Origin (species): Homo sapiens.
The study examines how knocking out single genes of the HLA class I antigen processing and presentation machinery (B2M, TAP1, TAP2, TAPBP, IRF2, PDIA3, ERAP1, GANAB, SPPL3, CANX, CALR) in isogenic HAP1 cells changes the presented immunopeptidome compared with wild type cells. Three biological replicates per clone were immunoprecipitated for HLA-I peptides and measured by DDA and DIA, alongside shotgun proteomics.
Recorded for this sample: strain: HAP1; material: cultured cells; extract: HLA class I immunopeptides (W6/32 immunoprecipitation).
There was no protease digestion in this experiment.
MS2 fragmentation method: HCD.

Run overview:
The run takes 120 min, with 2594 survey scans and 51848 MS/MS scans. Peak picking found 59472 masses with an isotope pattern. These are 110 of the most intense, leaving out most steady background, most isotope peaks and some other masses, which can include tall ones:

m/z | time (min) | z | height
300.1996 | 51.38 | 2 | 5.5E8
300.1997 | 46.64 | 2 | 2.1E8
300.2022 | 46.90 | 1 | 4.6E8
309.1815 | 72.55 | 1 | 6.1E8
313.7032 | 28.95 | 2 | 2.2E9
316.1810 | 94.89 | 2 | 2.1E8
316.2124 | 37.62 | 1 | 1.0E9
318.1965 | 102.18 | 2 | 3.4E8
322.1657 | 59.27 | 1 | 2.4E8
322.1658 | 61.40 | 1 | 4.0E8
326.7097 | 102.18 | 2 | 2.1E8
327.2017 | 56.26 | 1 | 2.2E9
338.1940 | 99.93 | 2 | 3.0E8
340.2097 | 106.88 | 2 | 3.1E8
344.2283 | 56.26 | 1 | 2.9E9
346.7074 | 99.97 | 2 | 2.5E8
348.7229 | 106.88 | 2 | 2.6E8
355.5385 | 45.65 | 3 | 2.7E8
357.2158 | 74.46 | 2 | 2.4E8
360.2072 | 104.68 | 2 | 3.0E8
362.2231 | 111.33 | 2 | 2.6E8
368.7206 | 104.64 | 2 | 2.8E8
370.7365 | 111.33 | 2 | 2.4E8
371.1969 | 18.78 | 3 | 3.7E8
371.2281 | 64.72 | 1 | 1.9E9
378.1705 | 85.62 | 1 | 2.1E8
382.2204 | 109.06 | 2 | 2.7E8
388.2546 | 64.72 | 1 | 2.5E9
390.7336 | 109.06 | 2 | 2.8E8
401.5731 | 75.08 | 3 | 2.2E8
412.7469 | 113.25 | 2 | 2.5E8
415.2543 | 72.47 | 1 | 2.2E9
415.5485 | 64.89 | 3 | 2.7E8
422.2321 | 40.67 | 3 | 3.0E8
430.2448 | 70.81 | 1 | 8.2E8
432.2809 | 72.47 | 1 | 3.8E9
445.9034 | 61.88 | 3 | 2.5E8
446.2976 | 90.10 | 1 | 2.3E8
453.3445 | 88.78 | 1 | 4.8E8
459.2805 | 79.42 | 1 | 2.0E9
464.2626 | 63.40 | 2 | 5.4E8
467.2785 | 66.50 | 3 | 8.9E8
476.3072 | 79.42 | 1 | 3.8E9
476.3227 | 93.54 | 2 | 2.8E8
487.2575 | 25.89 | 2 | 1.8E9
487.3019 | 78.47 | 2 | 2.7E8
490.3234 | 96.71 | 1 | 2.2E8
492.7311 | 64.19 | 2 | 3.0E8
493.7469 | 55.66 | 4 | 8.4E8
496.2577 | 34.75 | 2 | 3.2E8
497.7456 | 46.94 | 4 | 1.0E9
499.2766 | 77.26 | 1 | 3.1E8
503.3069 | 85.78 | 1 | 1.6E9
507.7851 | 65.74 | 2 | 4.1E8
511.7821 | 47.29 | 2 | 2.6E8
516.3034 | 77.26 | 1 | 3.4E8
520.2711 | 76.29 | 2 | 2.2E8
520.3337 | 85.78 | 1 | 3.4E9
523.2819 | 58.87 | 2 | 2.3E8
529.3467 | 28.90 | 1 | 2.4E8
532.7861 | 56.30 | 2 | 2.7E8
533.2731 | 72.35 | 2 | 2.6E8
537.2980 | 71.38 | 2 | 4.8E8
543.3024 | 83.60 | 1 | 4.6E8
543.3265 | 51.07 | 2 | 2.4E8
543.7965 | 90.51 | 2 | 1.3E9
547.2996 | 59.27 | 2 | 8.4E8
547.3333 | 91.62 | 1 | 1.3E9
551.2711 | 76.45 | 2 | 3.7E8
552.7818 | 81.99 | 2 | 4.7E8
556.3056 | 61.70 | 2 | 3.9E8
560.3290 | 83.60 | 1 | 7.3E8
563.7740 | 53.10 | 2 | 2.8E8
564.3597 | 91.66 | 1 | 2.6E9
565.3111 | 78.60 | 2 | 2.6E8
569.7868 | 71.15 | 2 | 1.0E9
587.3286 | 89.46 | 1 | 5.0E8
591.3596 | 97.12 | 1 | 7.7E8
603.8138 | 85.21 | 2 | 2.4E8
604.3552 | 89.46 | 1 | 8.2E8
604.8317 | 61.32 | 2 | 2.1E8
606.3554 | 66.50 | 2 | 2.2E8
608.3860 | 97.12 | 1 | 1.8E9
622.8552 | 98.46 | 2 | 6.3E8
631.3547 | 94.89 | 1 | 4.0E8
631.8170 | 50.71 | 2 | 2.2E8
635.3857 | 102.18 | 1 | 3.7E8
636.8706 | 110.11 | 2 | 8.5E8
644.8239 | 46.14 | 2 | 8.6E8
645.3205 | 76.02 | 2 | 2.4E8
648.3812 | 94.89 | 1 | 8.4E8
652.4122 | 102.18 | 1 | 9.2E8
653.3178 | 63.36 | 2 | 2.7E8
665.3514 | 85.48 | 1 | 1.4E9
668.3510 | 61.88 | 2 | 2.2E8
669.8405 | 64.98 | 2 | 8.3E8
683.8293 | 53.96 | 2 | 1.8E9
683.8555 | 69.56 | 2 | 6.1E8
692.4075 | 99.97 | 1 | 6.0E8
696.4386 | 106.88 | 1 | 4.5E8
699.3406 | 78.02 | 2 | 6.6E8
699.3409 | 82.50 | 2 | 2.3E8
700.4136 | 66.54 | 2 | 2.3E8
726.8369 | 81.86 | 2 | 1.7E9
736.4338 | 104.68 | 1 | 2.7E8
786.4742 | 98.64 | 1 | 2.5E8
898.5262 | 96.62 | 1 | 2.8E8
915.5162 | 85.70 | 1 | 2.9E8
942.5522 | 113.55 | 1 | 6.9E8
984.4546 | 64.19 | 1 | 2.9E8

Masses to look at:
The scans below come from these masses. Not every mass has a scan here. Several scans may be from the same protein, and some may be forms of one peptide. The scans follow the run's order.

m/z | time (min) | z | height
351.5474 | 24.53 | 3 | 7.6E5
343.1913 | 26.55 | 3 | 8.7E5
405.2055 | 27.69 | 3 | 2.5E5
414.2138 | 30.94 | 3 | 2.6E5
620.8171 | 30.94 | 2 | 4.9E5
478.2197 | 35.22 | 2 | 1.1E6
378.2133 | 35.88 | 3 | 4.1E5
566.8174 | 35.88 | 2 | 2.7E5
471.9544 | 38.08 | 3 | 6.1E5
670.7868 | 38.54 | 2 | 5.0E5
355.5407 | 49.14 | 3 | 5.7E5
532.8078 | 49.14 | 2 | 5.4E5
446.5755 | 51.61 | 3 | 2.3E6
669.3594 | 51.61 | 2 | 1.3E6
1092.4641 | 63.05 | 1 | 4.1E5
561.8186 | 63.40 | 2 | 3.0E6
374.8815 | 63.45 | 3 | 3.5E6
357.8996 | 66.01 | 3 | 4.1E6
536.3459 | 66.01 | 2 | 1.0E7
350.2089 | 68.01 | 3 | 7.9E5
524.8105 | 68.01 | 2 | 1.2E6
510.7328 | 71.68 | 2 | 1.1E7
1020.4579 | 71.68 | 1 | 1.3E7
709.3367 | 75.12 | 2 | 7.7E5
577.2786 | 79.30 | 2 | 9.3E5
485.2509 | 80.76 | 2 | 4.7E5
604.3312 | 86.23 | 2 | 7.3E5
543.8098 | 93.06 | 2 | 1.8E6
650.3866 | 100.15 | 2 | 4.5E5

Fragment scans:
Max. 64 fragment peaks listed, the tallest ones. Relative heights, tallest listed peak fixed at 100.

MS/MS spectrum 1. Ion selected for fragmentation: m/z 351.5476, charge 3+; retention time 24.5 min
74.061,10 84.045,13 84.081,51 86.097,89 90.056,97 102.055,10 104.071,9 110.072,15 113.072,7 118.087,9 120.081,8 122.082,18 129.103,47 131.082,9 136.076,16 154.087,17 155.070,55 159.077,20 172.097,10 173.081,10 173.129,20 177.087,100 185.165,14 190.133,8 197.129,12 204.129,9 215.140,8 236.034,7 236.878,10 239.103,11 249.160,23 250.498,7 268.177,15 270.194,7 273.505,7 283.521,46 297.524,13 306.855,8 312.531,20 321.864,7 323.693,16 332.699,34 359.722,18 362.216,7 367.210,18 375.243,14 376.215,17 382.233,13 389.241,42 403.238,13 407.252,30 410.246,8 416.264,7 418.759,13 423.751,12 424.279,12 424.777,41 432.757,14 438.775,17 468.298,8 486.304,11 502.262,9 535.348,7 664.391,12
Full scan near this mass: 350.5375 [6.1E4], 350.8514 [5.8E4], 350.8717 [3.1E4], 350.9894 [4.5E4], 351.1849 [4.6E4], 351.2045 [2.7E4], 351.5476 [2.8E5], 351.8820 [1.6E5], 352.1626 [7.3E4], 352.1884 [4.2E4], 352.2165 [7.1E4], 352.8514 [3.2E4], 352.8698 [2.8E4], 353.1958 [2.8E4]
Assignments:
90.056  y1 +A
177.087  y2 +S
389.241  y4 +LV
323.693  y6(2+) +KE
270.194  b2 +RL
407.252  b3 +H
204.129  b3(2+)
535.348  b4 +K
268.177  b4(2+)
664.391  b5 +E
332.699  b5(2+)
438.775  b7(2+) +LV
159.077  y2-H2O
84.045  Imm-E-H2O
84.081  Imm-K-NH3
86.097  Imm-L/I
102.055  Imm-E
110.072  Imm-H
Assignment: RLHKELVSA (high)
From: Oligophrenin-1 (OPHN1, O60890)

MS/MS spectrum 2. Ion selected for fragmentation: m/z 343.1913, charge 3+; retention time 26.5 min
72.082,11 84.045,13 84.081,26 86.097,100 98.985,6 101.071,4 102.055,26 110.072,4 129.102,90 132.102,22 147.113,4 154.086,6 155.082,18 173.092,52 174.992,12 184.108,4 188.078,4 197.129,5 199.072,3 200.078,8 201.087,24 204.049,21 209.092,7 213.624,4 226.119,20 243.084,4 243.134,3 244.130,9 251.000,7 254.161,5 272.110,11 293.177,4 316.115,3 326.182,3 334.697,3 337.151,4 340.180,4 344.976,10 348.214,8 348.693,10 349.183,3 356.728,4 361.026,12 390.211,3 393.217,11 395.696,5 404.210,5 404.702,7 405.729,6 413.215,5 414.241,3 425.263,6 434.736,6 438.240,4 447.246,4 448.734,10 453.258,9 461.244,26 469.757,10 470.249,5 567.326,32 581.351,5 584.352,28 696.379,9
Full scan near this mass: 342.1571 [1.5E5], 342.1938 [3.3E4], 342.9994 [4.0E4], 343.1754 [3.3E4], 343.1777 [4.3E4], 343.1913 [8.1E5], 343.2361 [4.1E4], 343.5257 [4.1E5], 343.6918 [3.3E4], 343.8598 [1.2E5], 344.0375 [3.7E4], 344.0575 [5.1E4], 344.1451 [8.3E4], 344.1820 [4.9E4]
Assignments:
132.102  y1 +L
584.352  y5
356.728  y6(2+) +K
414.241  y7(2+) +D
201.087  b2 +AE
316.115  b3 +D
349.183  b6(2+) +KPR
448.734  b8(2+) +AQ
243.134  y2-NH3
567.326  y5-NH3
348.214  y6-NH3(2+)
405.729  y7-NH3(2+)
469.757  y8-H2O(2+)
470.249  y8-NH3(2+)
340.180  b6-H2O(2+)
173.092  a2
453.258  internal PRAQ
84.045  Imm-E-H2O
84.081  Imm-K-NH3
86.097  Imm-L/I
101.071  Imm-Q
102.055  Imm-E
Assignment: AEDKPRAQL (high)
From: RNA polymerase II elongation factor ELL (ELL, P55199)

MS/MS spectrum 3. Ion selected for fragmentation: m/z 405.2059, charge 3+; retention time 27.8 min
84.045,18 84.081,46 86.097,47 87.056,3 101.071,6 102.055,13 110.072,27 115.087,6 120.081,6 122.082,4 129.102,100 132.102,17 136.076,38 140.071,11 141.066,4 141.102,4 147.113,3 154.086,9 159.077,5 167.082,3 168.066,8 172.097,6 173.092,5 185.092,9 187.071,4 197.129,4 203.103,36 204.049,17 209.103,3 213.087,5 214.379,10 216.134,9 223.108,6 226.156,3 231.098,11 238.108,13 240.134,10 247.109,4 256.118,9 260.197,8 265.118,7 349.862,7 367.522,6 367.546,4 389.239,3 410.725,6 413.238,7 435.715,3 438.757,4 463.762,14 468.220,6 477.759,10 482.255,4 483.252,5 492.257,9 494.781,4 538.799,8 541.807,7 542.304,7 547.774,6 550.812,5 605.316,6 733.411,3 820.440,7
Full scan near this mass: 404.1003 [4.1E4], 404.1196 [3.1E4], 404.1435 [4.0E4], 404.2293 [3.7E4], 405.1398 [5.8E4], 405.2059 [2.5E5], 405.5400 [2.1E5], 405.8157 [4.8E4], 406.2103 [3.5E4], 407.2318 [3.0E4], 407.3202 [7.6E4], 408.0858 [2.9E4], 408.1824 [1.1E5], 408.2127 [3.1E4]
Assignments:
132.102  y1 +L
260.197  y2 +K
389.239  y3 +E
605.316  y5 +SE
733.411  y6 +K
820.440  y7 +S
410.725  y7(2+)
492.257  y8(2+) +Y
231.098  b2 +TE
483.252  y8-H2O(2+)
547.774  y9-H2O(2+)
213.087  b2-H2O
203.103  a2
84.045  Imm-E-H2O
84.081  Imm-K-NH3
86.097  Imm-L/I
102.055  Imm-E
136.076  Imm-Y
Assignment: TEYSKSEEKL (high)
From: Telomere-associated protein RIF1 (RIF1, Q5UIP0)

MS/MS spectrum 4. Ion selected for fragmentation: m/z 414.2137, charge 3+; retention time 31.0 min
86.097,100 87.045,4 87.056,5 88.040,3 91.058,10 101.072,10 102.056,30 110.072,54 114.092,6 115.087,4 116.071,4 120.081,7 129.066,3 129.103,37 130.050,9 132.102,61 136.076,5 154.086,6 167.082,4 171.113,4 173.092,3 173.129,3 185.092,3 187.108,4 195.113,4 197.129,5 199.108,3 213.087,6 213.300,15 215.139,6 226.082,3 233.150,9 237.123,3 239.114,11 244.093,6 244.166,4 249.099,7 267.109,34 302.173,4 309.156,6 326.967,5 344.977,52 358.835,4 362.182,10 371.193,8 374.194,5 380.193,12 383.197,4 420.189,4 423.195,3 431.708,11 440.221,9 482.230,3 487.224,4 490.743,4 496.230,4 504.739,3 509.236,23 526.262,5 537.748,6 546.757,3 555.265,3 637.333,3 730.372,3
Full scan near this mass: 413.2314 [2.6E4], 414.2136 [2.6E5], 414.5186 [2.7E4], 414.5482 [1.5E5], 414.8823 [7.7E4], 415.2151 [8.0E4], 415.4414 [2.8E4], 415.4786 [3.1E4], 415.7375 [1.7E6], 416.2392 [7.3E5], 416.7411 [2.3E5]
Assignments:
132.102  y1 +L
233.150  y2 +T
267.109  b2 +HE
380.193  b3 +L
509.236  b4 +E
637.333  b5 +K
383.197  b6(2+) +Q
440.221  b7(2+) +N
504.739  b8(2+) +E
555.265  b9(2+) +T
114.092  y1-H2O
215.139  y2-H2O
249.099  b2-H2O
362.182  b3-H2O
374.194  b6-H2O(2+)
431.708  b7-NH3(2+)
496.230  b8-NH3(2+)
546.757  b9-NH3(2+)
239.114  a2
226.082  internal NE-H2O
244.093  internal NE
86.097  Imm-L/I
87.056  Imm-N
101.072  Imm-Q
102.056  Imm-E
110.072  Imm-H
Assignment: HELEKQNETL (high)
From: Protein fantom (RPGRIP1L, Q68CZ1)

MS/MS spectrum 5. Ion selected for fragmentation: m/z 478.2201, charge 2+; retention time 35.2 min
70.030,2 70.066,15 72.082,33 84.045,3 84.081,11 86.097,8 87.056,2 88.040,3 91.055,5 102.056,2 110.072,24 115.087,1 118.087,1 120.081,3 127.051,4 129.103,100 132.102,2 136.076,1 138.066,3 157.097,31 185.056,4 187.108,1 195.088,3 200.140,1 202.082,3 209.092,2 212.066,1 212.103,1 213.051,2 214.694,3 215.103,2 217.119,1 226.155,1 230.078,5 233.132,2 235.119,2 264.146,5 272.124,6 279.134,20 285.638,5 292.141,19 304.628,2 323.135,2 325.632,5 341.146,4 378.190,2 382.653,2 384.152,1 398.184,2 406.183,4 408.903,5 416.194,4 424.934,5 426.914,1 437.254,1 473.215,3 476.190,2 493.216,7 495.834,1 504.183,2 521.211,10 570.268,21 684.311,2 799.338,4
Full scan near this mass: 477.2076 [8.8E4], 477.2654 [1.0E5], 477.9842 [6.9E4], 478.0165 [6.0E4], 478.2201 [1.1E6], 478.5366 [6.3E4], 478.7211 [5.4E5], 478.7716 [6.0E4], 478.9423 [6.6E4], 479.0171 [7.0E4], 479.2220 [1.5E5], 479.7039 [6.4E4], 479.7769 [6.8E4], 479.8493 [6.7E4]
Assignments:
279.134  y2 +PY
416.194  y3 +H
473.215  y4 +G
570.268  y5 +P
285.638  y5(2+)
684.311  y6 +N
799.338  y7 +D
157.097  b2 +GV
272.124  b3 +D
398.184  y3-H2O
129.103  a2
187.108  internal VD-CO
195.088  internal GH
202.082  internal DN-CO
212.103  internal NP
215.103  internal VD
230.078  internal DN
235.119  internal HP
292.141  internal PGH
384.152  internal DNPG
406.183  internal NPGH
70.066  Imm-P
72.082  Imm-V
87.056  Imm-N
88.040  Imm-D
110.072  Imm-H
136.076  Imm-Y
Assignment: GVDNPGHPY (high)
From: Creatine kinase B-type (CKB, P12277)

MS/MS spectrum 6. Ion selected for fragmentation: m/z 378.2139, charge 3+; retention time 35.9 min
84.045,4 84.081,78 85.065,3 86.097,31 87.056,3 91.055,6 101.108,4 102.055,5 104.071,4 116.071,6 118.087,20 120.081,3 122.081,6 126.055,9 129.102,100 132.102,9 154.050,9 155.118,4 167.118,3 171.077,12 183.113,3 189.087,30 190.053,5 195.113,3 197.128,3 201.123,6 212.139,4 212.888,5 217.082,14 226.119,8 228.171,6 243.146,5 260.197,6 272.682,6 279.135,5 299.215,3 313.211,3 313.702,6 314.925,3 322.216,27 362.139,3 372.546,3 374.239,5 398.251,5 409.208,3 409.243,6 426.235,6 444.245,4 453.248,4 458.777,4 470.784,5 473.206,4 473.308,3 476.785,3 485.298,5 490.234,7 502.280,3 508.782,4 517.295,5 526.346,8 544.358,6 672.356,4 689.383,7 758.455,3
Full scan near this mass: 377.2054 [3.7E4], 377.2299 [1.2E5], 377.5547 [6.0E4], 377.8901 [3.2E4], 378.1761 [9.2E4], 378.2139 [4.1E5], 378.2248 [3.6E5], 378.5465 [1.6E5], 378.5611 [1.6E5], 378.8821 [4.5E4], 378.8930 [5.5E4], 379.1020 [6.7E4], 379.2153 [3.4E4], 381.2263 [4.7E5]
Assignments:
132.102  y1 +I
260.197  y2 +K
374.239  y3 +N
473.308  y4 +V
689.383  y6 +TD
409.243  y7(2+) +K
458.777  y8(2+) +V
217.082  b2 +SE
444.245  b4 +VK
672.356  y6-NH3
426.235  b4-H2O
189.087  a2
84.045  Imm-E-H2O
84.081  Imm-K-NH3
86.097  Imm-L/I
87.056  Imm-N
101.108  Imm-K
102.055  Imm-E
Assignment: SEVKTDVNKI (high)
From: Chloride intracellular channel protein 4 (CLIC4, Q9Y696)

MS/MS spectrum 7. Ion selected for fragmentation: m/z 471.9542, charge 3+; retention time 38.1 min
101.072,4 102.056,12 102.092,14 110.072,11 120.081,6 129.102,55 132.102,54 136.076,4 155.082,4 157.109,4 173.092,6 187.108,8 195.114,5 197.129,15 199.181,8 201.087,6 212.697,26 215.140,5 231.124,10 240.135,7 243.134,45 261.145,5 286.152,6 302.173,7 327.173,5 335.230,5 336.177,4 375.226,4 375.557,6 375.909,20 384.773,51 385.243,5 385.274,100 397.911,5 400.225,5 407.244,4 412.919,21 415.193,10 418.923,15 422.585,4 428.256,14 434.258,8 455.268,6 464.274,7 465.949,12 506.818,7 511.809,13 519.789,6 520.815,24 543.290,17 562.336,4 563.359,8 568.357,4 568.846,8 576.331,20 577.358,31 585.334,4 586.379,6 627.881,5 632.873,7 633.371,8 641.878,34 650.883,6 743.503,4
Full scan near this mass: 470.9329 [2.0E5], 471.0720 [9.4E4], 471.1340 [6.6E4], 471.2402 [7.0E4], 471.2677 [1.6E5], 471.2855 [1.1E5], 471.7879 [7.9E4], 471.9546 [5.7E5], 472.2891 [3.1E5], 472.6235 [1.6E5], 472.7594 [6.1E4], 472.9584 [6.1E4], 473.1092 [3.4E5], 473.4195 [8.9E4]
Assignments:
132.102  y1 +L
261.145  y2 +E
743.503  y6
286.152  b2 +RE
415.193  b3 +E
543.290  b4 +K
336.177  b5(2+) +Q
400.225  b6(2+) +K
464.274  b7(2+) +K
520.815  b8(2+) +L
577.358  b9(2+) +I
641.878  b10(2+) +E
243.134  y2-H2O
327.173  b5-H2O(2+)
455.268  b7-H2O(2+)
511.809  b8-H2O(2+)
568.357  b9-H2O(2+)
568.846  b9-NH3(2+)
632.873  b10-H2O(2+)
633.371  b10-NH3(2+)
465.949  prec-H2O(3+)
101.072  Imm-Q
102.056  Imm-E
Assignment: REEKQKKLIEL (high)
From: Glucosidase 2 subunit beta (PRKCSH, P14314)

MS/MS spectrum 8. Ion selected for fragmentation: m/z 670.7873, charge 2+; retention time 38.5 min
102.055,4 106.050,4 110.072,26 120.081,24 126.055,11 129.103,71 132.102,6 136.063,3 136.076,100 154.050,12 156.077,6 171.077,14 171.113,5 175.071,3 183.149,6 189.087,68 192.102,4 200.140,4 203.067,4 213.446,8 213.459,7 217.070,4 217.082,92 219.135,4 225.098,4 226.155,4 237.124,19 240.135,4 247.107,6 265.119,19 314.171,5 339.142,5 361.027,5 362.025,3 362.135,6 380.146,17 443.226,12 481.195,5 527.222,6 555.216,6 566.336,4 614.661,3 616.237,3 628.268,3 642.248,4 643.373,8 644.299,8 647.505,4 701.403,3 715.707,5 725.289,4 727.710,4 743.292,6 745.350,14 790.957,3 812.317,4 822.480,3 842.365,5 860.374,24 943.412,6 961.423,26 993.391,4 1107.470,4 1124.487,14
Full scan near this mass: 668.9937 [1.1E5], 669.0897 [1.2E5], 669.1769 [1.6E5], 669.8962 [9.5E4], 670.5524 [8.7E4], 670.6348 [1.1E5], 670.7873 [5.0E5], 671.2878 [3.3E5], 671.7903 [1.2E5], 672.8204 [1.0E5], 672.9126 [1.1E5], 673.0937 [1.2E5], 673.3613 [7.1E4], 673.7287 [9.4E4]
Assignments:
132.102  y1 +L
219.135  y2 +S
443.226  y4 +HS
644.299  y6 +SN
745.350  y7 +T
860.374  y8 +D
961.423  y9 +T
1124.487  y10 +Y
217.082  b2 +SE
380.146  b3 +Y
481.195  b4 +T
842.365  y8-H2O
943.412  y9-H2O
1107.470  y10-NH3
362.135  b3-H2O
189.087  a2
175.071  internal SS
225.098  internal HS
237.124  internal YT-CO
247.107  internal YT-H2O
265.119  internal YT
339.142  internal SNH
102.055  Imm-E
110.072  Imm-H
136.076  Imm-Y
Assignment: SEYTDTSNHSSL (high)
From: ARF GTPase-activating protein GIT2 (GIT2, Q14161)

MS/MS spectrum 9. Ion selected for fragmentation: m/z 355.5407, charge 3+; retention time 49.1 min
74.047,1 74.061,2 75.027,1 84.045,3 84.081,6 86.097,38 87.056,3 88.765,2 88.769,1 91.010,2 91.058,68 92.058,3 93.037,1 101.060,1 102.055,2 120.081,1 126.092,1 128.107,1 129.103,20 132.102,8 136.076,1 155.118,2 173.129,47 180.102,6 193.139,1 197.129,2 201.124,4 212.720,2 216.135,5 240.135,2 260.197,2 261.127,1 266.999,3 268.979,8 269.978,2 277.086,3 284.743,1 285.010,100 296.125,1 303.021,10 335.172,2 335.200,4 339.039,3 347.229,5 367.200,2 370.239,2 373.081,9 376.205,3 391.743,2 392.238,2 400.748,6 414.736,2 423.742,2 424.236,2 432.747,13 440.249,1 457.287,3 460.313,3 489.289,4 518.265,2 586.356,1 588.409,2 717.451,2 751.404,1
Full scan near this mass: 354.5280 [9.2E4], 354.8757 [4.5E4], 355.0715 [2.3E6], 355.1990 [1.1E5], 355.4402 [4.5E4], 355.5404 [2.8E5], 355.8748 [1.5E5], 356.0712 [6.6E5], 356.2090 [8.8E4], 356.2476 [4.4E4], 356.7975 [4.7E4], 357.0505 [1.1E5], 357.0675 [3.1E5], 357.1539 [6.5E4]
Assignments:
132.102  y1 +L
260.197  y2 +K
347.229  y3 +S
460.313  y4 +I
588.409  y5 +K
717.451  y6 +E
432.747  y7(2+) +M(+15.99)
489.289  y8(2+) +L
201.124  b2 +SL
400.748  y7-CH4SO(2+)
423.742  y7-H2O(2+)
424.236  y7-NH3(2+)
457.287  y8-CH4SO(2+)
173.129  a2
518.265  internal LM(+15.99)EK
84.045  Imm-E-H2O
84.081  Imm-K-NH3
86.097  Imm-L/I
102.055  Imm-E
Assignment: SLM(+15.99)EKISKL (high)
From: Dynamin-binding protein (DNMBP, Q6XZF7)

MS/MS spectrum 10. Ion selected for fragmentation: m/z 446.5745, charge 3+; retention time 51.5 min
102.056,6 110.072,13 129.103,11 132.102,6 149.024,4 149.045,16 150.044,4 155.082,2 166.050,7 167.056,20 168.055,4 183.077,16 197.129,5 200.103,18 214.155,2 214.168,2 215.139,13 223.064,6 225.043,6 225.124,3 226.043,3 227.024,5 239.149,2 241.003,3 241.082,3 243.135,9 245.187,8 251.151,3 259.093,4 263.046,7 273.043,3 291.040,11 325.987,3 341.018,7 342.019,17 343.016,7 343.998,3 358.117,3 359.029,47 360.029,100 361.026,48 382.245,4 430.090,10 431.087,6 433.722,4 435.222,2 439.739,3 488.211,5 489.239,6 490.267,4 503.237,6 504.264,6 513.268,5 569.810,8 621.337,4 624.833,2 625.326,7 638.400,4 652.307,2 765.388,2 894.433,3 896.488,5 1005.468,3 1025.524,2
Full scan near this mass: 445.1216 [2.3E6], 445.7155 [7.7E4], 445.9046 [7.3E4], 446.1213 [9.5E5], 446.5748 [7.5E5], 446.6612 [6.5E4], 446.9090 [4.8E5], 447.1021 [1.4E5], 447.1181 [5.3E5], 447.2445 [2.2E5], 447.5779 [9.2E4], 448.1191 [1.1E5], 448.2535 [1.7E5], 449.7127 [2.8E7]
Assignments:
132.102  y1 +L
245.187  y2 +L
382.245  y3 +H
638.400  y5 +KQ
896.488  y7 +EE
1025.524  y8 +E
513.268  y8(2+)
569.810  y9(2+) +L
200.103  b2 +AQ
439.739  y7-H2O(2+)
504.264  y8-H2O(2+)
624.833  y10-H2O(2+)
625.326  y10-NH3(2+)
183.077  b2-NH3
102.056  Imm-E
110.072  Imm-H
Assignment: AQLEEEKQHLL (high)
From: Kinesin light chain 2 (KLC2, Q9H0B6)

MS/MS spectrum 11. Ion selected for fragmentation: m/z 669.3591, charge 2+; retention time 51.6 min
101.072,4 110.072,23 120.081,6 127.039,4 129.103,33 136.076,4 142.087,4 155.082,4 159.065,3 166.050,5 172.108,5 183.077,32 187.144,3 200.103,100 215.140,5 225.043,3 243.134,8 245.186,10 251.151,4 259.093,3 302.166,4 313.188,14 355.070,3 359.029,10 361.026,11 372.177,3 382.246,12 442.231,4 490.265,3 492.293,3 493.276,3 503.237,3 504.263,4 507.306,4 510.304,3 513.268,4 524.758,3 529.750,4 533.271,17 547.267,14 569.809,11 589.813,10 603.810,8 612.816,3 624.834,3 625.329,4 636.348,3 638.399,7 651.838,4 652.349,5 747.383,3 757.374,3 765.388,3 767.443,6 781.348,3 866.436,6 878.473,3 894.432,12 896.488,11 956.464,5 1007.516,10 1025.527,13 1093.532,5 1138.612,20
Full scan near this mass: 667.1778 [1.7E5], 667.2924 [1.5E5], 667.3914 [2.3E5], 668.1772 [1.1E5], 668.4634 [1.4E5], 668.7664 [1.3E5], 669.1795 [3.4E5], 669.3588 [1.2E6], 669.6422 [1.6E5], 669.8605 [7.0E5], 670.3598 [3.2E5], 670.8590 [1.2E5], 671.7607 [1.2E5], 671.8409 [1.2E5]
The same neutral mass as scan 10, at another charge and at about the same time. The peaks in common include scan 10's b2, y2, y3, y5, y7, y8, y8(2+) and y9(2+).
Assignments:
245.186  y2 +LL
382.246  y3 +H
510.304  y4 +Q
638.399  y5 +K
767.443  y6 +E
896.488  y7 +E
1025.527  y8 +E
513.268  y8(2+)
1138.612  y9 +L
569.809  y9(2+)
200.103  b2 +AQ
313.188  b3 +L
442.231  b4 +E
956.464  b8
1093.532  b9 +H
547.267  b9(2+)
603.810  b10(2+) +L
492.293  y4-H2O
493.276  y4-NH3
878.473  y7-H2O
1007.516  y8-H2O
504.263  y8-H2O(2+)
624.834  y10-H2O(2+)
625.329  y10-NH3(2+)
183.077  b2-NH3
172.108  a2
215.140  internal LE-CO
243.134  internal LE
251.151  internal HL
259.093  internal EE
372.177  internal LEE
507.306  internal KQHL
101.072  Imm-Q
110.072  Imm-H
Assignment: AQLEEEKQHLL (high)
From: Kinesin light chain 2 (KLC2, Q9H0B6)

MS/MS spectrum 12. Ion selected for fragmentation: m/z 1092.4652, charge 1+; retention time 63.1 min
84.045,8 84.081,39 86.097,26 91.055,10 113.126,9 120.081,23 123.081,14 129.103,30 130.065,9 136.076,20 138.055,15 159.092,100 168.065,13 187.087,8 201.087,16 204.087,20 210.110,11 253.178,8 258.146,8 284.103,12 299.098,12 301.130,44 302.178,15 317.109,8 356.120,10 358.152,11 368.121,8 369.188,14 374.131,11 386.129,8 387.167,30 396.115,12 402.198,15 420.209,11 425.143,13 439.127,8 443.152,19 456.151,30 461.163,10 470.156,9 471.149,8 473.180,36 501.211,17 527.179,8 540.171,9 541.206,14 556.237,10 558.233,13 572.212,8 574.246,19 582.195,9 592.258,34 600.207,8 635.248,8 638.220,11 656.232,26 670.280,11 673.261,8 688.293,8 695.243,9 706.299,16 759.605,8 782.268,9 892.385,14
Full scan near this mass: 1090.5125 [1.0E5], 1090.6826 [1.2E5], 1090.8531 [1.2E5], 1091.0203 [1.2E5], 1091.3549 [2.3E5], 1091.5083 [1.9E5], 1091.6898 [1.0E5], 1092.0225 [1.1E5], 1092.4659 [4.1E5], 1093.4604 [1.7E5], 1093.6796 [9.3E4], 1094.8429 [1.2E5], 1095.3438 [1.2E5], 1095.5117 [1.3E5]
Assignments:
420.209  y5
592.258  y7 +GD
706.299  y8 +N
892.385  y9 +W
201.087  b2 +AE
387.167  b3 +W
501.211  b4 +N
558.233  b5 +G
673.261  b6 +D
258.146  y3-H2O
402.198  y5-H2O
574.246  y7-H2O
688.293  y8-H2O
541.206  b5-NH3
656.232  b6-NH3
317.109  internal GDGS
358.152  internal WNG
473.180  internal WNGD
84.045  Imm-E-H2O
86.097  Imm-L/I
159.092  Imm-W
Assignment: AEWNGDGSGSL (high)
From: Kinesin light chain 2 (KLC2, Q9H0B6)

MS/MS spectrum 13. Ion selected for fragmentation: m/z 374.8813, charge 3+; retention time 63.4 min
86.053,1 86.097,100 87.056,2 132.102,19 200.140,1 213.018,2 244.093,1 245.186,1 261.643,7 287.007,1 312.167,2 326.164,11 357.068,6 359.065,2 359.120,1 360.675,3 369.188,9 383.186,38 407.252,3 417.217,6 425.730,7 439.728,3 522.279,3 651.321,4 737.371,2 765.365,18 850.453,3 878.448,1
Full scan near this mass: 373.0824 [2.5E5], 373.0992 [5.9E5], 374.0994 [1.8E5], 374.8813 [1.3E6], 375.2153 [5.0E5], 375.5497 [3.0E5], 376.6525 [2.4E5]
Assignments:
132.102  y1 +L
245.186  y2 +L
407.252  b3 +RLH
522.279  b4 +D
261.643  b4(2+)
651.321  b5 +E
326.164  b5(2+)
765.365  b6 +N
383.186  b6(2+)
878.448  b7 +I
439.728  b7(2+)
737.371  a6
850.453  a7
244.093  internal EN
359.120  internal DEN
86.097  Imm-L/I
87.056  Imm-N
Assignment: RLHDENILL (high)
From: Protein fantom (RPGRIP1L, Q68CZ1)

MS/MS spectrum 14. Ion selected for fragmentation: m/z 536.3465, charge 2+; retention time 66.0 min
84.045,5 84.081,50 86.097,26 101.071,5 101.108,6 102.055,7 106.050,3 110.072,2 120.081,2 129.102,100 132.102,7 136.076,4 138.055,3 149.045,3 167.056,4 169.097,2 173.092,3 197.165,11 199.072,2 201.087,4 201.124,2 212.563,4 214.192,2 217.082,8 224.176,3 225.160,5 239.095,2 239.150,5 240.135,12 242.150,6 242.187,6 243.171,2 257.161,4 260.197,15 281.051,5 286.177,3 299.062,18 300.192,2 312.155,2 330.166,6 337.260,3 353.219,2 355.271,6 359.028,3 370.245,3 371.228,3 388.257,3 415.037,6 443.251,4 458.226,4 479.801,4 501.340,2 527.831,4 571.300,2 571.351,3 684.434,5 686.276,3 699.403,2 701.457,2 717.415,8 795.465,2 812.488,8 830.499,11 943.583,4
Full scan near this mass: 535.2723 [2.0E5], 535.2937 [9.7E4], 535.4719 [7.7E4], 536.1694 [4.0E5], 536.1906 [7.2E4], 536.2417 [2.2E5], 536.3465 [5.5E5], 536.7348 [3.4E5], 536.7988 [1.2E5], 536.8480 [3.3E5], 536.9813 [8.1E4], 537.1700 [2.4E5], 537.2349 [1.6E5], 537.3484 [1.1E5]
Assignments:
132.102  y1 +L
260.197  y2 +K
388.257  y3 +Q
501.340  y4 +L
717.415  y6 +SE
830.499  y7 +I
943.583  y8 +L
242.187  b2 +KL
355.271  b3 +I
571.351  b5 +SE
286.177  b5(2+)
684.434  b6 +L
812.488  b7 +Q
243.171  y2-NH3
370.245  y3-H2O
371.228  y3-NH3
699.403  y6-H2O
224.176  b2-H2O
225.160  b2-NH3
337.260  b3-H2O
795.465  b7-NH3
101.108  a1
214.192  a2
527.831  prec-NH3(2+)
312.155  internal ISE-H2O
330.166  internal ISE
443.251  internal LISE
458.226  internal SELQ
84.045  Imm-E-H2O
84.081  Imm-K-NH3
86.097  Imm-L/I
101.071  Imm-Q
102.055  Imm-E
Assignment: KLISELQKL (high)
From: Telomere-associated protein RIF1 (RIF1, Q5UIP0)

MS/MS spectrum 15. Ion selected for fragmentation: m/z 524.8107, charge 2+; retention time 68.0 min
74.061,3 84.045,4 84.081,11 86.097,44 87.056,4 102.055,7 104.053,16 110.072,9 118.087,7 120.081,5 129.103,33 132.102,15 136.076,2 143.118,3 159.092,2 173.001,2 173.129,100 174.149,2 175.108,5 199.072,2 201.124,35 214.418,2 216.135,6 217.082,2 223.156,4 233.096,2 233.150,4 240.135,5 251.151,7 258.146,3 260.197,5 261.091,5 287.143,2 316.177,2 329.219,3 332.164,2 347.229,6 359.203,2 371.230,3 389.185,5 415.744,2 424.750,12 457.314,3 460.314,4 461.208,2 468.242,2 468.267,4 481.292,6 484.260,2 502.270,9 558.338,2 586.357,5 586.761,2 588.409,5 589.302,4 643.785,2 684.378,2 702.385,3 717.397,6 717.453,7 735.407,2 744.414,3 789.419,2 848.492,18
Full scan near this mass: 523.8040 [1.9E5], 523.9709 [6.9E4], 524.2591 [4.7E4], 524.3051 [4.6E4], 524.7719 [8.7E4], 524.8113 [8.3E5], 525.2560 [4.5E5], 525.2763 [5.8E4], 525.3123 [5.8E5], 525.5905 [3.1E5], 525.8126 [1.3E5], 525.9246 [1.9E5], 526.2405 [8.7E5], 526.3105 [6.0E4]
Against scan 9, the neutral mass is about 15.99 Da lighter. The peaks in common include scan 9's b2, y1, y2, y3, y4, y5 and y6. Moved by the same mass, divided by the ion's charge: scan 9's y7(2+) to 424.750, y8(2+) to 481.292.
Assignments:
132.102  y1 +L
260.197  y2 +K
347.229  y3 +S
460.314  y4 +I
588.409  y5 +K
717.453  y6 +E
848.492  y7 +M
424.750  y7(2+)
481.292  y8(2+) +L
201.124  b2 +SL
332.164  b3 +M
461.208  b4 +E
589.302  b5 +K
702.385  b6 +I
789.419  b7 +S
329.219  y3-H2O
415.744  y7-H2O(2+)
684.378  b6-H2O
173.129  a2
216.135  internal SK
233.096  internal ME-CO
240.135  internal EK-H2O
258.146  internal EK
261.091  internal ME
371.230  internal EKI
389.185  internal MEK
457.314  internal KISK
502.270  internal LMEK
84.045  Imm-E-H2O
84.081  Imm-K-NH3
86.097  Imm-L/I
102.055  Imm-E
104.053  Imm-M
Assignment: SLMEKISKL (high)
From: Dynamin-binding protein (DNMBP, Q6XZF7)

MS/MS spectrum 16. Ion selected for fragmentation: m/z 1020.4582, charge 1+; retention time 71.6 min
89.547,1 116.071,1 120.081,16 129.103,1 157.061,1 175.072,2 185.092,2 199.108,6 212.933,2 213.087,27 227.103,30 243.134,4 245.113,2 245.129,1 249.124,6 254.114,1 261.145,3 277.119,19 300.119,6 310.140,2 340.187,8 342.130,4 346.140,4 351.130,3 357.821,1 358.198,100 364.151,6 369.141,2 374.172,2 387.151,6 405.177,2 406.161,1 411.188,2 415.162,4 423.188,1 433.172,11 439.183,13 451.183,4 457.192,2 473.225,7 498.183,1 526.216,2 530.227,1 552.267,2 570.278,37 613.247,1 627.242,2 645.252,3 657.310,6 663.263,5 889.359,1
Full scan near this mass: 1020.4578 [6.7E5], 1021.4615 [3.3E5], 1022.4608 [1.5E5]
Assignments:
261.145  y2 +EL
358.198  y3 +P
473.225  y4 +D
570.278  y5 +P
657.310  y6 +S
277.119  b2 +FE
364.151  b3 +S
451.183  b4 +S
663.263  b6 +PD
889.359  b8 +PE
243.134  y2-H2O
340.187  y3-H2O
552.267  y5-H2O
433.172  b4-H2O
530.227  b5-H2O
645.252  b6-H2O
249.124  a2
423.188  a4
157.061  internal SS-H2O
175.072  internal SS
185.092  internal SP
199.108  internal PE-CO
213.087  internal PD
227.103  internal PE
300.119  internal SPD
310.140  internal PDP
342.130  internal DPE
387.151  internal SSPD
439.183  internal PDPE
120.081  Imm-F
Assignment: FESSPDPEL (high)
From: Serine/arginine repetitive matrix protein 2 (SRRM2, Q9UQ35)

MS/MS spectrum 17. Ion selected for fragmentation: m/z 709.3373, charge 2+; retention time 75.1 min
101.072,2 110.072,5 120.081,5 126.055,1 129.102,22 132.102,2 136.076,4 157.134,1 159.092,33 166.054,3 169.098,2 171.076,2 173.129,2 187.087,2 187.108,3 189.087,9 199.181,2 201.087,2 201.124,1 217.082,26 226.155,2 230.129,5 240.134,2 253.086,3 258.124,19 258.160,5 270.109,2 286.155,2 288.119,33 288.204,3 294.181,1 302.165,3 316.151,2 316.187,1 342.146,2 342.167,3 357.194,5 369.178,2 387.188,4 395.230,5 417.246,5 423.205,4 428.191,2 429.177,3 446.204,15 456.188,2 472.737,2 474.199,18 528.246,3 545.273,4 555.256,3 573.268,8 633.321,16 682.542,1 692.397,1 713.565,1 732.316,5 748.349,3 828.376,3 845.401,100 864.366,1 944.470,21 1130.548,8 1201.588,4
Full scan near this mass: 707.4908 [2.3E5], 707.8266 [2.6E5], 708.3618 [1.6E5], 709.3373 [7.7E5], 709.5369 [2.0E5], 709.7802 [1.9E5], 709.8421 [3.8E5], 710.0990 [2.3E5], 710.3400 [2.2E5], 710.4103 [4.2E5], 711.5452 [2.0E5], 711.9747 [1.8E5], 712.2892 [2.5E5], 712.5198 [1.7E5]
Assignments:
132.102  y1 +L
288.204  y2 +R
417.246  y3 +E
633.321  y5 +SE
748.349  y6 +D
845.401  y7 +P
423.205  y7(2+)
944.470  y8 +V
472.737  y8(2+)
1130.548  y9 +W
1201.588  y10 +A
217.082  b2 +SE
288.119  b3 +A
474.199  b4 +W
573.268  b5 +V
828.376  y7-NH3
270.109  b3-H2O
456.188  b4-H2O
555.256  b5-H2O
189.087  a2
446.204  a4
545.273  a5
201.087  internal EA
230.129  internal AW-CO
258.124  internal AW
258.160  internal WV-CO
286.155  internal WV
357.194  internal AWV
159.092  Imm-W
Assignment: SEAWVPDSEERL (high)
From: Coiled-coil domain-containing protein 97 (CCDC97, Q96F63)

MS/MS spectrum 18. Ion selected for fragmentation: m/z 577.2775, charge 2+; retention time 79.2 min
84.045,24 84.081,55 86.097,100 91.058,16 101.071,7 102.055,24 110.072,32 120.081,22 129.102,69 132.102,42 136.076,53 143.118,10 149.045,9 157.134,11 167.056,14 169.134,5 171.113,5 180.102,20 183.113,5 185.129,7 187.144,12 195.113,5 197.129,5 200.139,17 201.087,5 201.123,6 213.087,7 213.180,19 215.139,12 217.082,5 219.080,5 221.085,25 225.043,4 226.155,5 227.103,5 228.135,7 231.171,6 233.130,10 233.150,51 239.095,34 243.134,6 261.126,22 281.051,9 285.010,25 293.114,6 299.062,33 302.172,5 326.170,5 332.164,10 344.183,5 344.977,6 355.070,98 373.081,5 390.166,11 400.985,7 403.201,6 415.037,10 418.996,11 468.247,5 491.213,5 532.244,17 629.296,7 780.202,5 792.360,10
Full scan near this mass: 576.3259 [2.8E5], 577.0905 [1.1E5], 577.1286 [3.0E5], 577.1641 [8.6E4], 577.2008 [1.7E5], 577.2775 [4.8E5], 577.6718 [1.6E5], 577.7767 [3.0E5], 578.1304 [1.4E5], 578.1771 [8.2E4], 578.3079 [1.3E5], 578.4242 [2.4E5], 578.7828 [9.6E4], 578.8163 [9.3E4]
Assignments:
132.102  y1 +I
233.150  y2 +T
261.126  b2 +LM(+15.99)
332.164  b3 +A
403.201  b4 +A
532.244  b5 +E
629.296  b6 +P
792.360  b7 +Y
215.139  y2-H2O
344.183  y3-H2O
197.129  b2-CH4SO
468.247  b5-CH4SO
233.130  a2
390.166  internal EPY
491.213  internal PYET
84.045  Imm-E-H2O
86.097  Imm-L/I
102.055  Imm-E
136.076  Imm-Y
Assignment: LM(+15.99)AAEPYETI (high)
From: Splicing factor 3A subunit 2 (SF3A2, Q15428)

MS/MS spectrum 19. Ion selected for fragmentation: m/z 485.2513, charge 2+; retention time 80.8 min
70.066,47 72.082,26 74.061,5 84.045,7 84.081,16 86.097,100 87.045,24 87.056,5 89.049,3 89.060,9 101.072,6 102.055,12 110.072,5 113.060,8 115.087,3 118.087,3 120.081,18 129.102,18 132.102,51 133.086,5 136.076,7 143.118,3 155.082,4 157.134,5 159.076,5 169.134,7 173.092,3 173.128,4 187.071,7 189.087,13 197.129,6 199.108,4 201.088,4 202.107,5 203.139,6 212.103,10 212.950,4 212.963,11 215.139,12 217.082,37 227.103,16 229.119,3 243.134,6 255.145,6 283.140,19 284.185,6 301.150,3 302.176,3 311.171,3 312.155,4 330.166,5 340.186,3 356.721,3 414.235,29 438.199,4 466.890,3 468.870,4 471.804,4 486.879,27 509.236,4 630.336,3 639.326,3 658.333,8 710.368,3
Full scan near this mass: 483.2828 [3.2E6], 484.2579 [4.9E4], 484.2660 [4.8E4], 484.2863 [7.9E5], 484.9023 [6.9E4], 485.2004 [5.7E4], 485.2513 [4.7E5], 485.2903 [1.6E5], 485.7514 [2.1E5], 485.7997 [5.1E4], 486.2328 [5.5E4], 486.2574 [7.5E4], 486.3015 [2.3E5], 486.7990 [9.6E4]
Assignments:
132.102  y1 +L
203.139  y2 +A
414.235  y5 +PGG
217.082  b2 +SE
330.166  b3 +L
312.155  b3-H2O
189.087  a2
155.082  internal PG
199.108  internal PE-CO
212.103  internal PGG
215.139  internal EL-CO
227.103  internal PE
243.134  internal EL
283.140  internal PGGA
340.186  internal ELP
438.199  internal PEPGG
509.236  internal PEPGGA
70.066  Imm-P
84.045  Imm-E-H2O
86.097  Imm-L/I
102.055  Imm-E
Assignment: SELPEPGGAL (medium)
From: Transmembrane protein 64 (TMEM64, Q6YI46), if the peptide is right

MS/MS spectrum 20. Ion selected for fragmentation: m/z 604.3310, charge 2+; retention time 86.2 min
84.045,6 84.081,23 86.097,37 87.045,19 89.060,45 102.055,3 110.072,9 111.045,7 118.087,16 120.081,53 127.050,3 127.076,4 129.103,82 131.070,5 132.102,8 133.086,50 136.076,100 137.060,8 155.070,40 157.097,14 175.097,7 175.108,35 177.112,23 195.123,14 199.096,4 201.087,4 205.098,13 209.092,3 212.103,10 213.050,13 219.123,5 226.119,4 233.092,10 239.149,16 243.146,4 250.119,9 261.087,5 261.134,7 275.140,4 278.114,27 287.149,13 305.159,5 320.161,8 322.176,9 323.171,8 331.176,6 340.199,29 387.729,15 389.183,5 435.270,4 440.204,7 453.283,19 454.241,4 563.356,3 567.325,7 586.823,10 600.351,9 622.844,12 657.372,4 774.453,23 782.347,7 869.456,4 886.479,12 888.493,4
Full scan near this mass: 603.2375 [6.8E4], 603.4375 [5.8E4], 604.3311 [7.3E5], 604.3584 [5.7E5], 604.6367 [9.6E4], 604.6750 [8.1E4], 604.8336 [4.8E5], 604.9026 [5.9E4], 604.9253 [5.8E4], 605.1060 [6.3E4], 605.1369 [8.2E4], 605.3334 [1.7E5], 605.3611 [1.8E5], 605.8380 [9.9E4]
Assignments:
118.087  y1 +V
175.108  y2 +G
322.176  y3 +F
563.356  y5 +KI
774.453  y7 +PN
387.729  y7(2+)
888.493  y8 +N
157.097  b2 +GV
320.161  b3 +Y
886.479  b8
869.456  b8-NH3
129.103  a2
205.098  internal FG
212.103  internal NP
243.146  internal NK
250.119  internal YN-CO
278.114  internal YN
340.199  internal PNK
453.283  internal PNKI
454.241  internal NPNK
600.351  internal PNKIF
657.372  internal PNKIFG
84.081  Imm-K-NH3
86.097  Imm-L/I
120.081  Imm-F
136.076  Imm-Y
Assignment: GVYNPNKIFGV (high)
From: Malate dehydrogenase, mitochondrial (MDH2, P40926)

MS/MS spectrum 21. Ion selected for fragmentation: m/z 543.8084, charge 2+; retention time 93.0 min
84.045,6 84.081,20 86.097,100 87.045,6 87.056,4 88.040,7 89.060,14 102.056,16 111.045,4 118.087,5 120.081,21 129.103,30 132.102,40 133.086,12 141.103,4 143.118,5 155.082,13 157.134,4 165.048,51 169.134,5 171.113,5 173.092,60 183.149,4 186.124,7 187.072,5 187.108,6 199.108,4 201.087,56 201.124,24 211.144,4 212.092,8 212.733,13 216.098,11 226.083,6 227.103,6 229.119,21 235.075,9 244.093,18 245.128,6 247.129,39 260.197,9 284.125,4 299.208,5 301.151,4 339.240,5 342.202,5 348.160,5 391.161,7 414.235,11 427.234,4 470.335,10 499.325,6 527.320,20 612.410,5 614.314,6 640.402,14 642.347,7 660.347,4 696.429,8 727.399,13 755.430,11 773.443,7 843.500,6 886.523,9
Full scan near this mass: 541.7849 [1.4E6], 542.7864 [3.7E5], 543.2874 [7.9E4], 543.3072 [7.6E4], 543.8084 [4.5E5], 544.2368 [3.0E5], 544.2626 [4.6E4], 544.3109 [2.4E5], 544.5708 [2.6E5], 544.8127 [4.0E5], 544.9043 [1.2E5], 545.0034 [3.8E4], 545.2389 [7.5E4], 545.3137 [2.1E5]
Assignments:
132.102  y1 +L
247.129  y2 +D
773.443  y7
886.523  y8 +L
201.087  b2 +AE
614.314  b6
727.399  b7 +L
229.119  y2-H2O
342.202  y3-H2O
755.430  y7-H2O
173.092  a2
143.118  internal LG-CO
171.113  internal LG
186.124  internal GK
299.208  internal LGK
301.151  internal GKD
414.235  internal LGKD
84.045  Imm-E-H2O
84.081  Imm-K-NH3
86.097  Imm-L/I
88.040  Imm-D
102.056  Imm-E
Assignment: AELGKDLIDL (high)
From: Tectonic-like complex member MKS1 (MKS1, Q9NXB0)

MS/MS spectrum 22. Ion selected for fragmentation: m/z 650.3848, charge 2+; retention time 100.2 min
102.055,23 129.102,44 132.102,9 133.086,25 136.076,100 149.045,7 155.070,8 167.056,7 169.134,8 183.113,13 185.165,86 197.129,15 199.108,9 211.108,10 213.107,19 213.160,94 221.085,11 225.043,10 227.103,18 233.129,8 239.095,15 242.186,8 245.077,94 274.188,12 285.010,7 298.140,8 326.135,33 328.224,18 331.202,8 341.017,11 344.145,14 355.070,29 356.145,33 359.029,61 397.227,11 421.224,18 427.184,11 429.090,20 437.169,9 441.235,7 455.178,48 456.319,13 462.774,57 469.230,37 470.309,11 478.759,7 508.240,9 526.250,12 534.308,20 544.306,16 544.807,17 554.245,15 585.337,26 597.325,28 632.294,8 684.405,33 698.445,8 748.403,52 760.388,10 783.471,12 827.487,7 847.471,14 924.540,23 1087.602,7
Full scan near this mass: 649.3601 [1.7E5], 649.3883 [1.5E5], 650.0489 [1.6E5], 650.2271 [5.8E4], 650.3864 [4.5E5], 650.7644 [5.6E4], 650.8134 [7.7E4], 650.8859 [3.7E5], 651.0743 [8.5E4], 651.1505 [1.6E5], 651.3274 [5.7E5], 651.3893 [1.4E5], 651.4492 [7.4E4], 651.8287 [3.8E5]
Assignments:
132.102  y1 +L
328.224  y3 +PV
456.319  y4 +K
698.445  y6 +EL
827.487  y7 +E
924.540  y8 +P
462.774  y8(2+)
1087.602  y9 +Y
544.306  y9(2+)
213.160  b2 +LV
185.165  a2
356.145  internal PEE
469.230  internal PEEL
597.325  internal PEELK
102.055  Imm-E
136.076  Imm-Y
544.807  y9(2+) 13C
Assignment: LVYPEELKPVL (high)
From: Telomere-associated protein RIF1 (RIF1, Q5UIP0)

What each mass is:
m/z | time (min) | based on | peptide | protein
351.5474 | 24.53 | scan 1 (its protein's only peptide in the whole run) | RLHKELVSA | OPHN1 (rests on one peptide)
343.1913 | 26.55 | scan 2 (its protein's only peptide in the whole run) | AEDKPRAQL | ELL (rests on one peptide)
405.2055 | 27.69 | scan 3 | TEYSKSEEKL | RIF1
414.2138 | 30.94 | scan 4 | HELEKQNETL | RPGRIP1L
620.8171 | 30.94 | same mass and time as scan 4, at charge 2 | HELEKQNETL | RPGRIP1L
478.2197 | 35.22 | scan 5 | GVDNPGHPY | CKB
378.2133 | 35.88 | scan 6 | SEVKTDVNKI | CLIC4
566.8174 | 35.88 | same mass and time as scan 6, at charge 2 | SEVKTDVNKI | CLIC4
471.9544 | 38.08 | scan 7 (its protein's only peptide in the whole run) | REEKQKKLIEL | PRKCSH (rests on one peptide)
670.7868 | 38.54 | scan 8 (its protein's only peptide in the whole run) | SEYTDTSNHSSL | GIT2 (rests on one peptide)
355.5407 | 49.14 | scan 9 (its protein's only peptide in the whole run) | SLM(+15.99)EKISKL | DNMBP (rests on one peptide)
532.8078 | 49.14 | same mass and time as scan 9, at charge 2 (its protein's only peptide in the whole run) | SLM(+15.99)EKISKL | DNMBP (rests on one peptide)
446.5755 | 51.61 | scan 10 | AQLEEEKQHLL | KLC2
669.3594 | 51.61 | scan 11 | AQLEEEKQHLL | KLC2
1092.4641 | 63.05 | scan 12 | AEWNGDGSGSL | KLC2
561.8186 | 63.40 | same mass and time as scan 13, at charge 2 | RLHDENILL | RPGRIP1L
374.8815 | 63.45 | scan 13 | RLHDENILL | RPGRIP1L
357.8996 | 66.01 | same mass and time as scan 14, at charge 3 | KLISELQKL | RIF1
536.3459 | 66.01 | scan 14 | KLISELQKL | RIF1
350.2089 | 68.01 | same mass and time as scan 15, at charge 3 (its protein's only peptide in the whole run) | SLMEKISKL | DNMBP (rests on one peptide)
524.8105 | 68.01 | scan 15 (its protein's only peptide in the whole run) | SLMEKISKL | DNMBP (rests on one peptide)
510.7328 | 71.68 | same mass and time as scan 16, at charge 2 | FESSPDPEL | SRRM2
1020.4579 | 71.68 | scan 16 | FESSPDPEL | SRRM2
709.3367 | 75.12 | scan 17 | SEAWVPDSEERL | CCDC97
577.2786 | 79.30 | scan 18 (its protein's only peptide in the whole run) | LM(+15.99)AAEPYETI | SF3A2 (rests on one peptide)
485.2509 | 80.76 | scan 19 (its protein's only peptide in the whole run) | SELPEPGGAL (uncertain) | TMEM64, if the peptide is right (rests on one peptide)
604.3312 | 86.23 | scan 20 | GVYNPNKIFGV | MDH2
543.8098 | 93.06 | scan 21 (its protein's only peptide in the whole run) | AELGKDLIDL | MKS1 (rests on one peptide)
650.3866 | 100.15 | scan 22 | LVYPEELKPVL | RIF1

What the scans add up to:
- Scans 3, 14 and 22: 3 peptides of Telomere-associated protein RIF1 (RIF1, Q5UIP0). These scans cover residues 232-240, 945-955 and 2089-2098 of its 2472 residues.
- Scans 4 and 13: 2 peptides of Protein fantom (RPGRIP1L, Q68CZ1). These scans cover residues 56-64 and 120-129 of its 1315 residues.
- Scans 10, 11 and 12: 2 peptides of Kinesin light chain 2 (KLC2, Q9H0B6). These scans cover residues 128-138 and 530-540 of its 622 residues.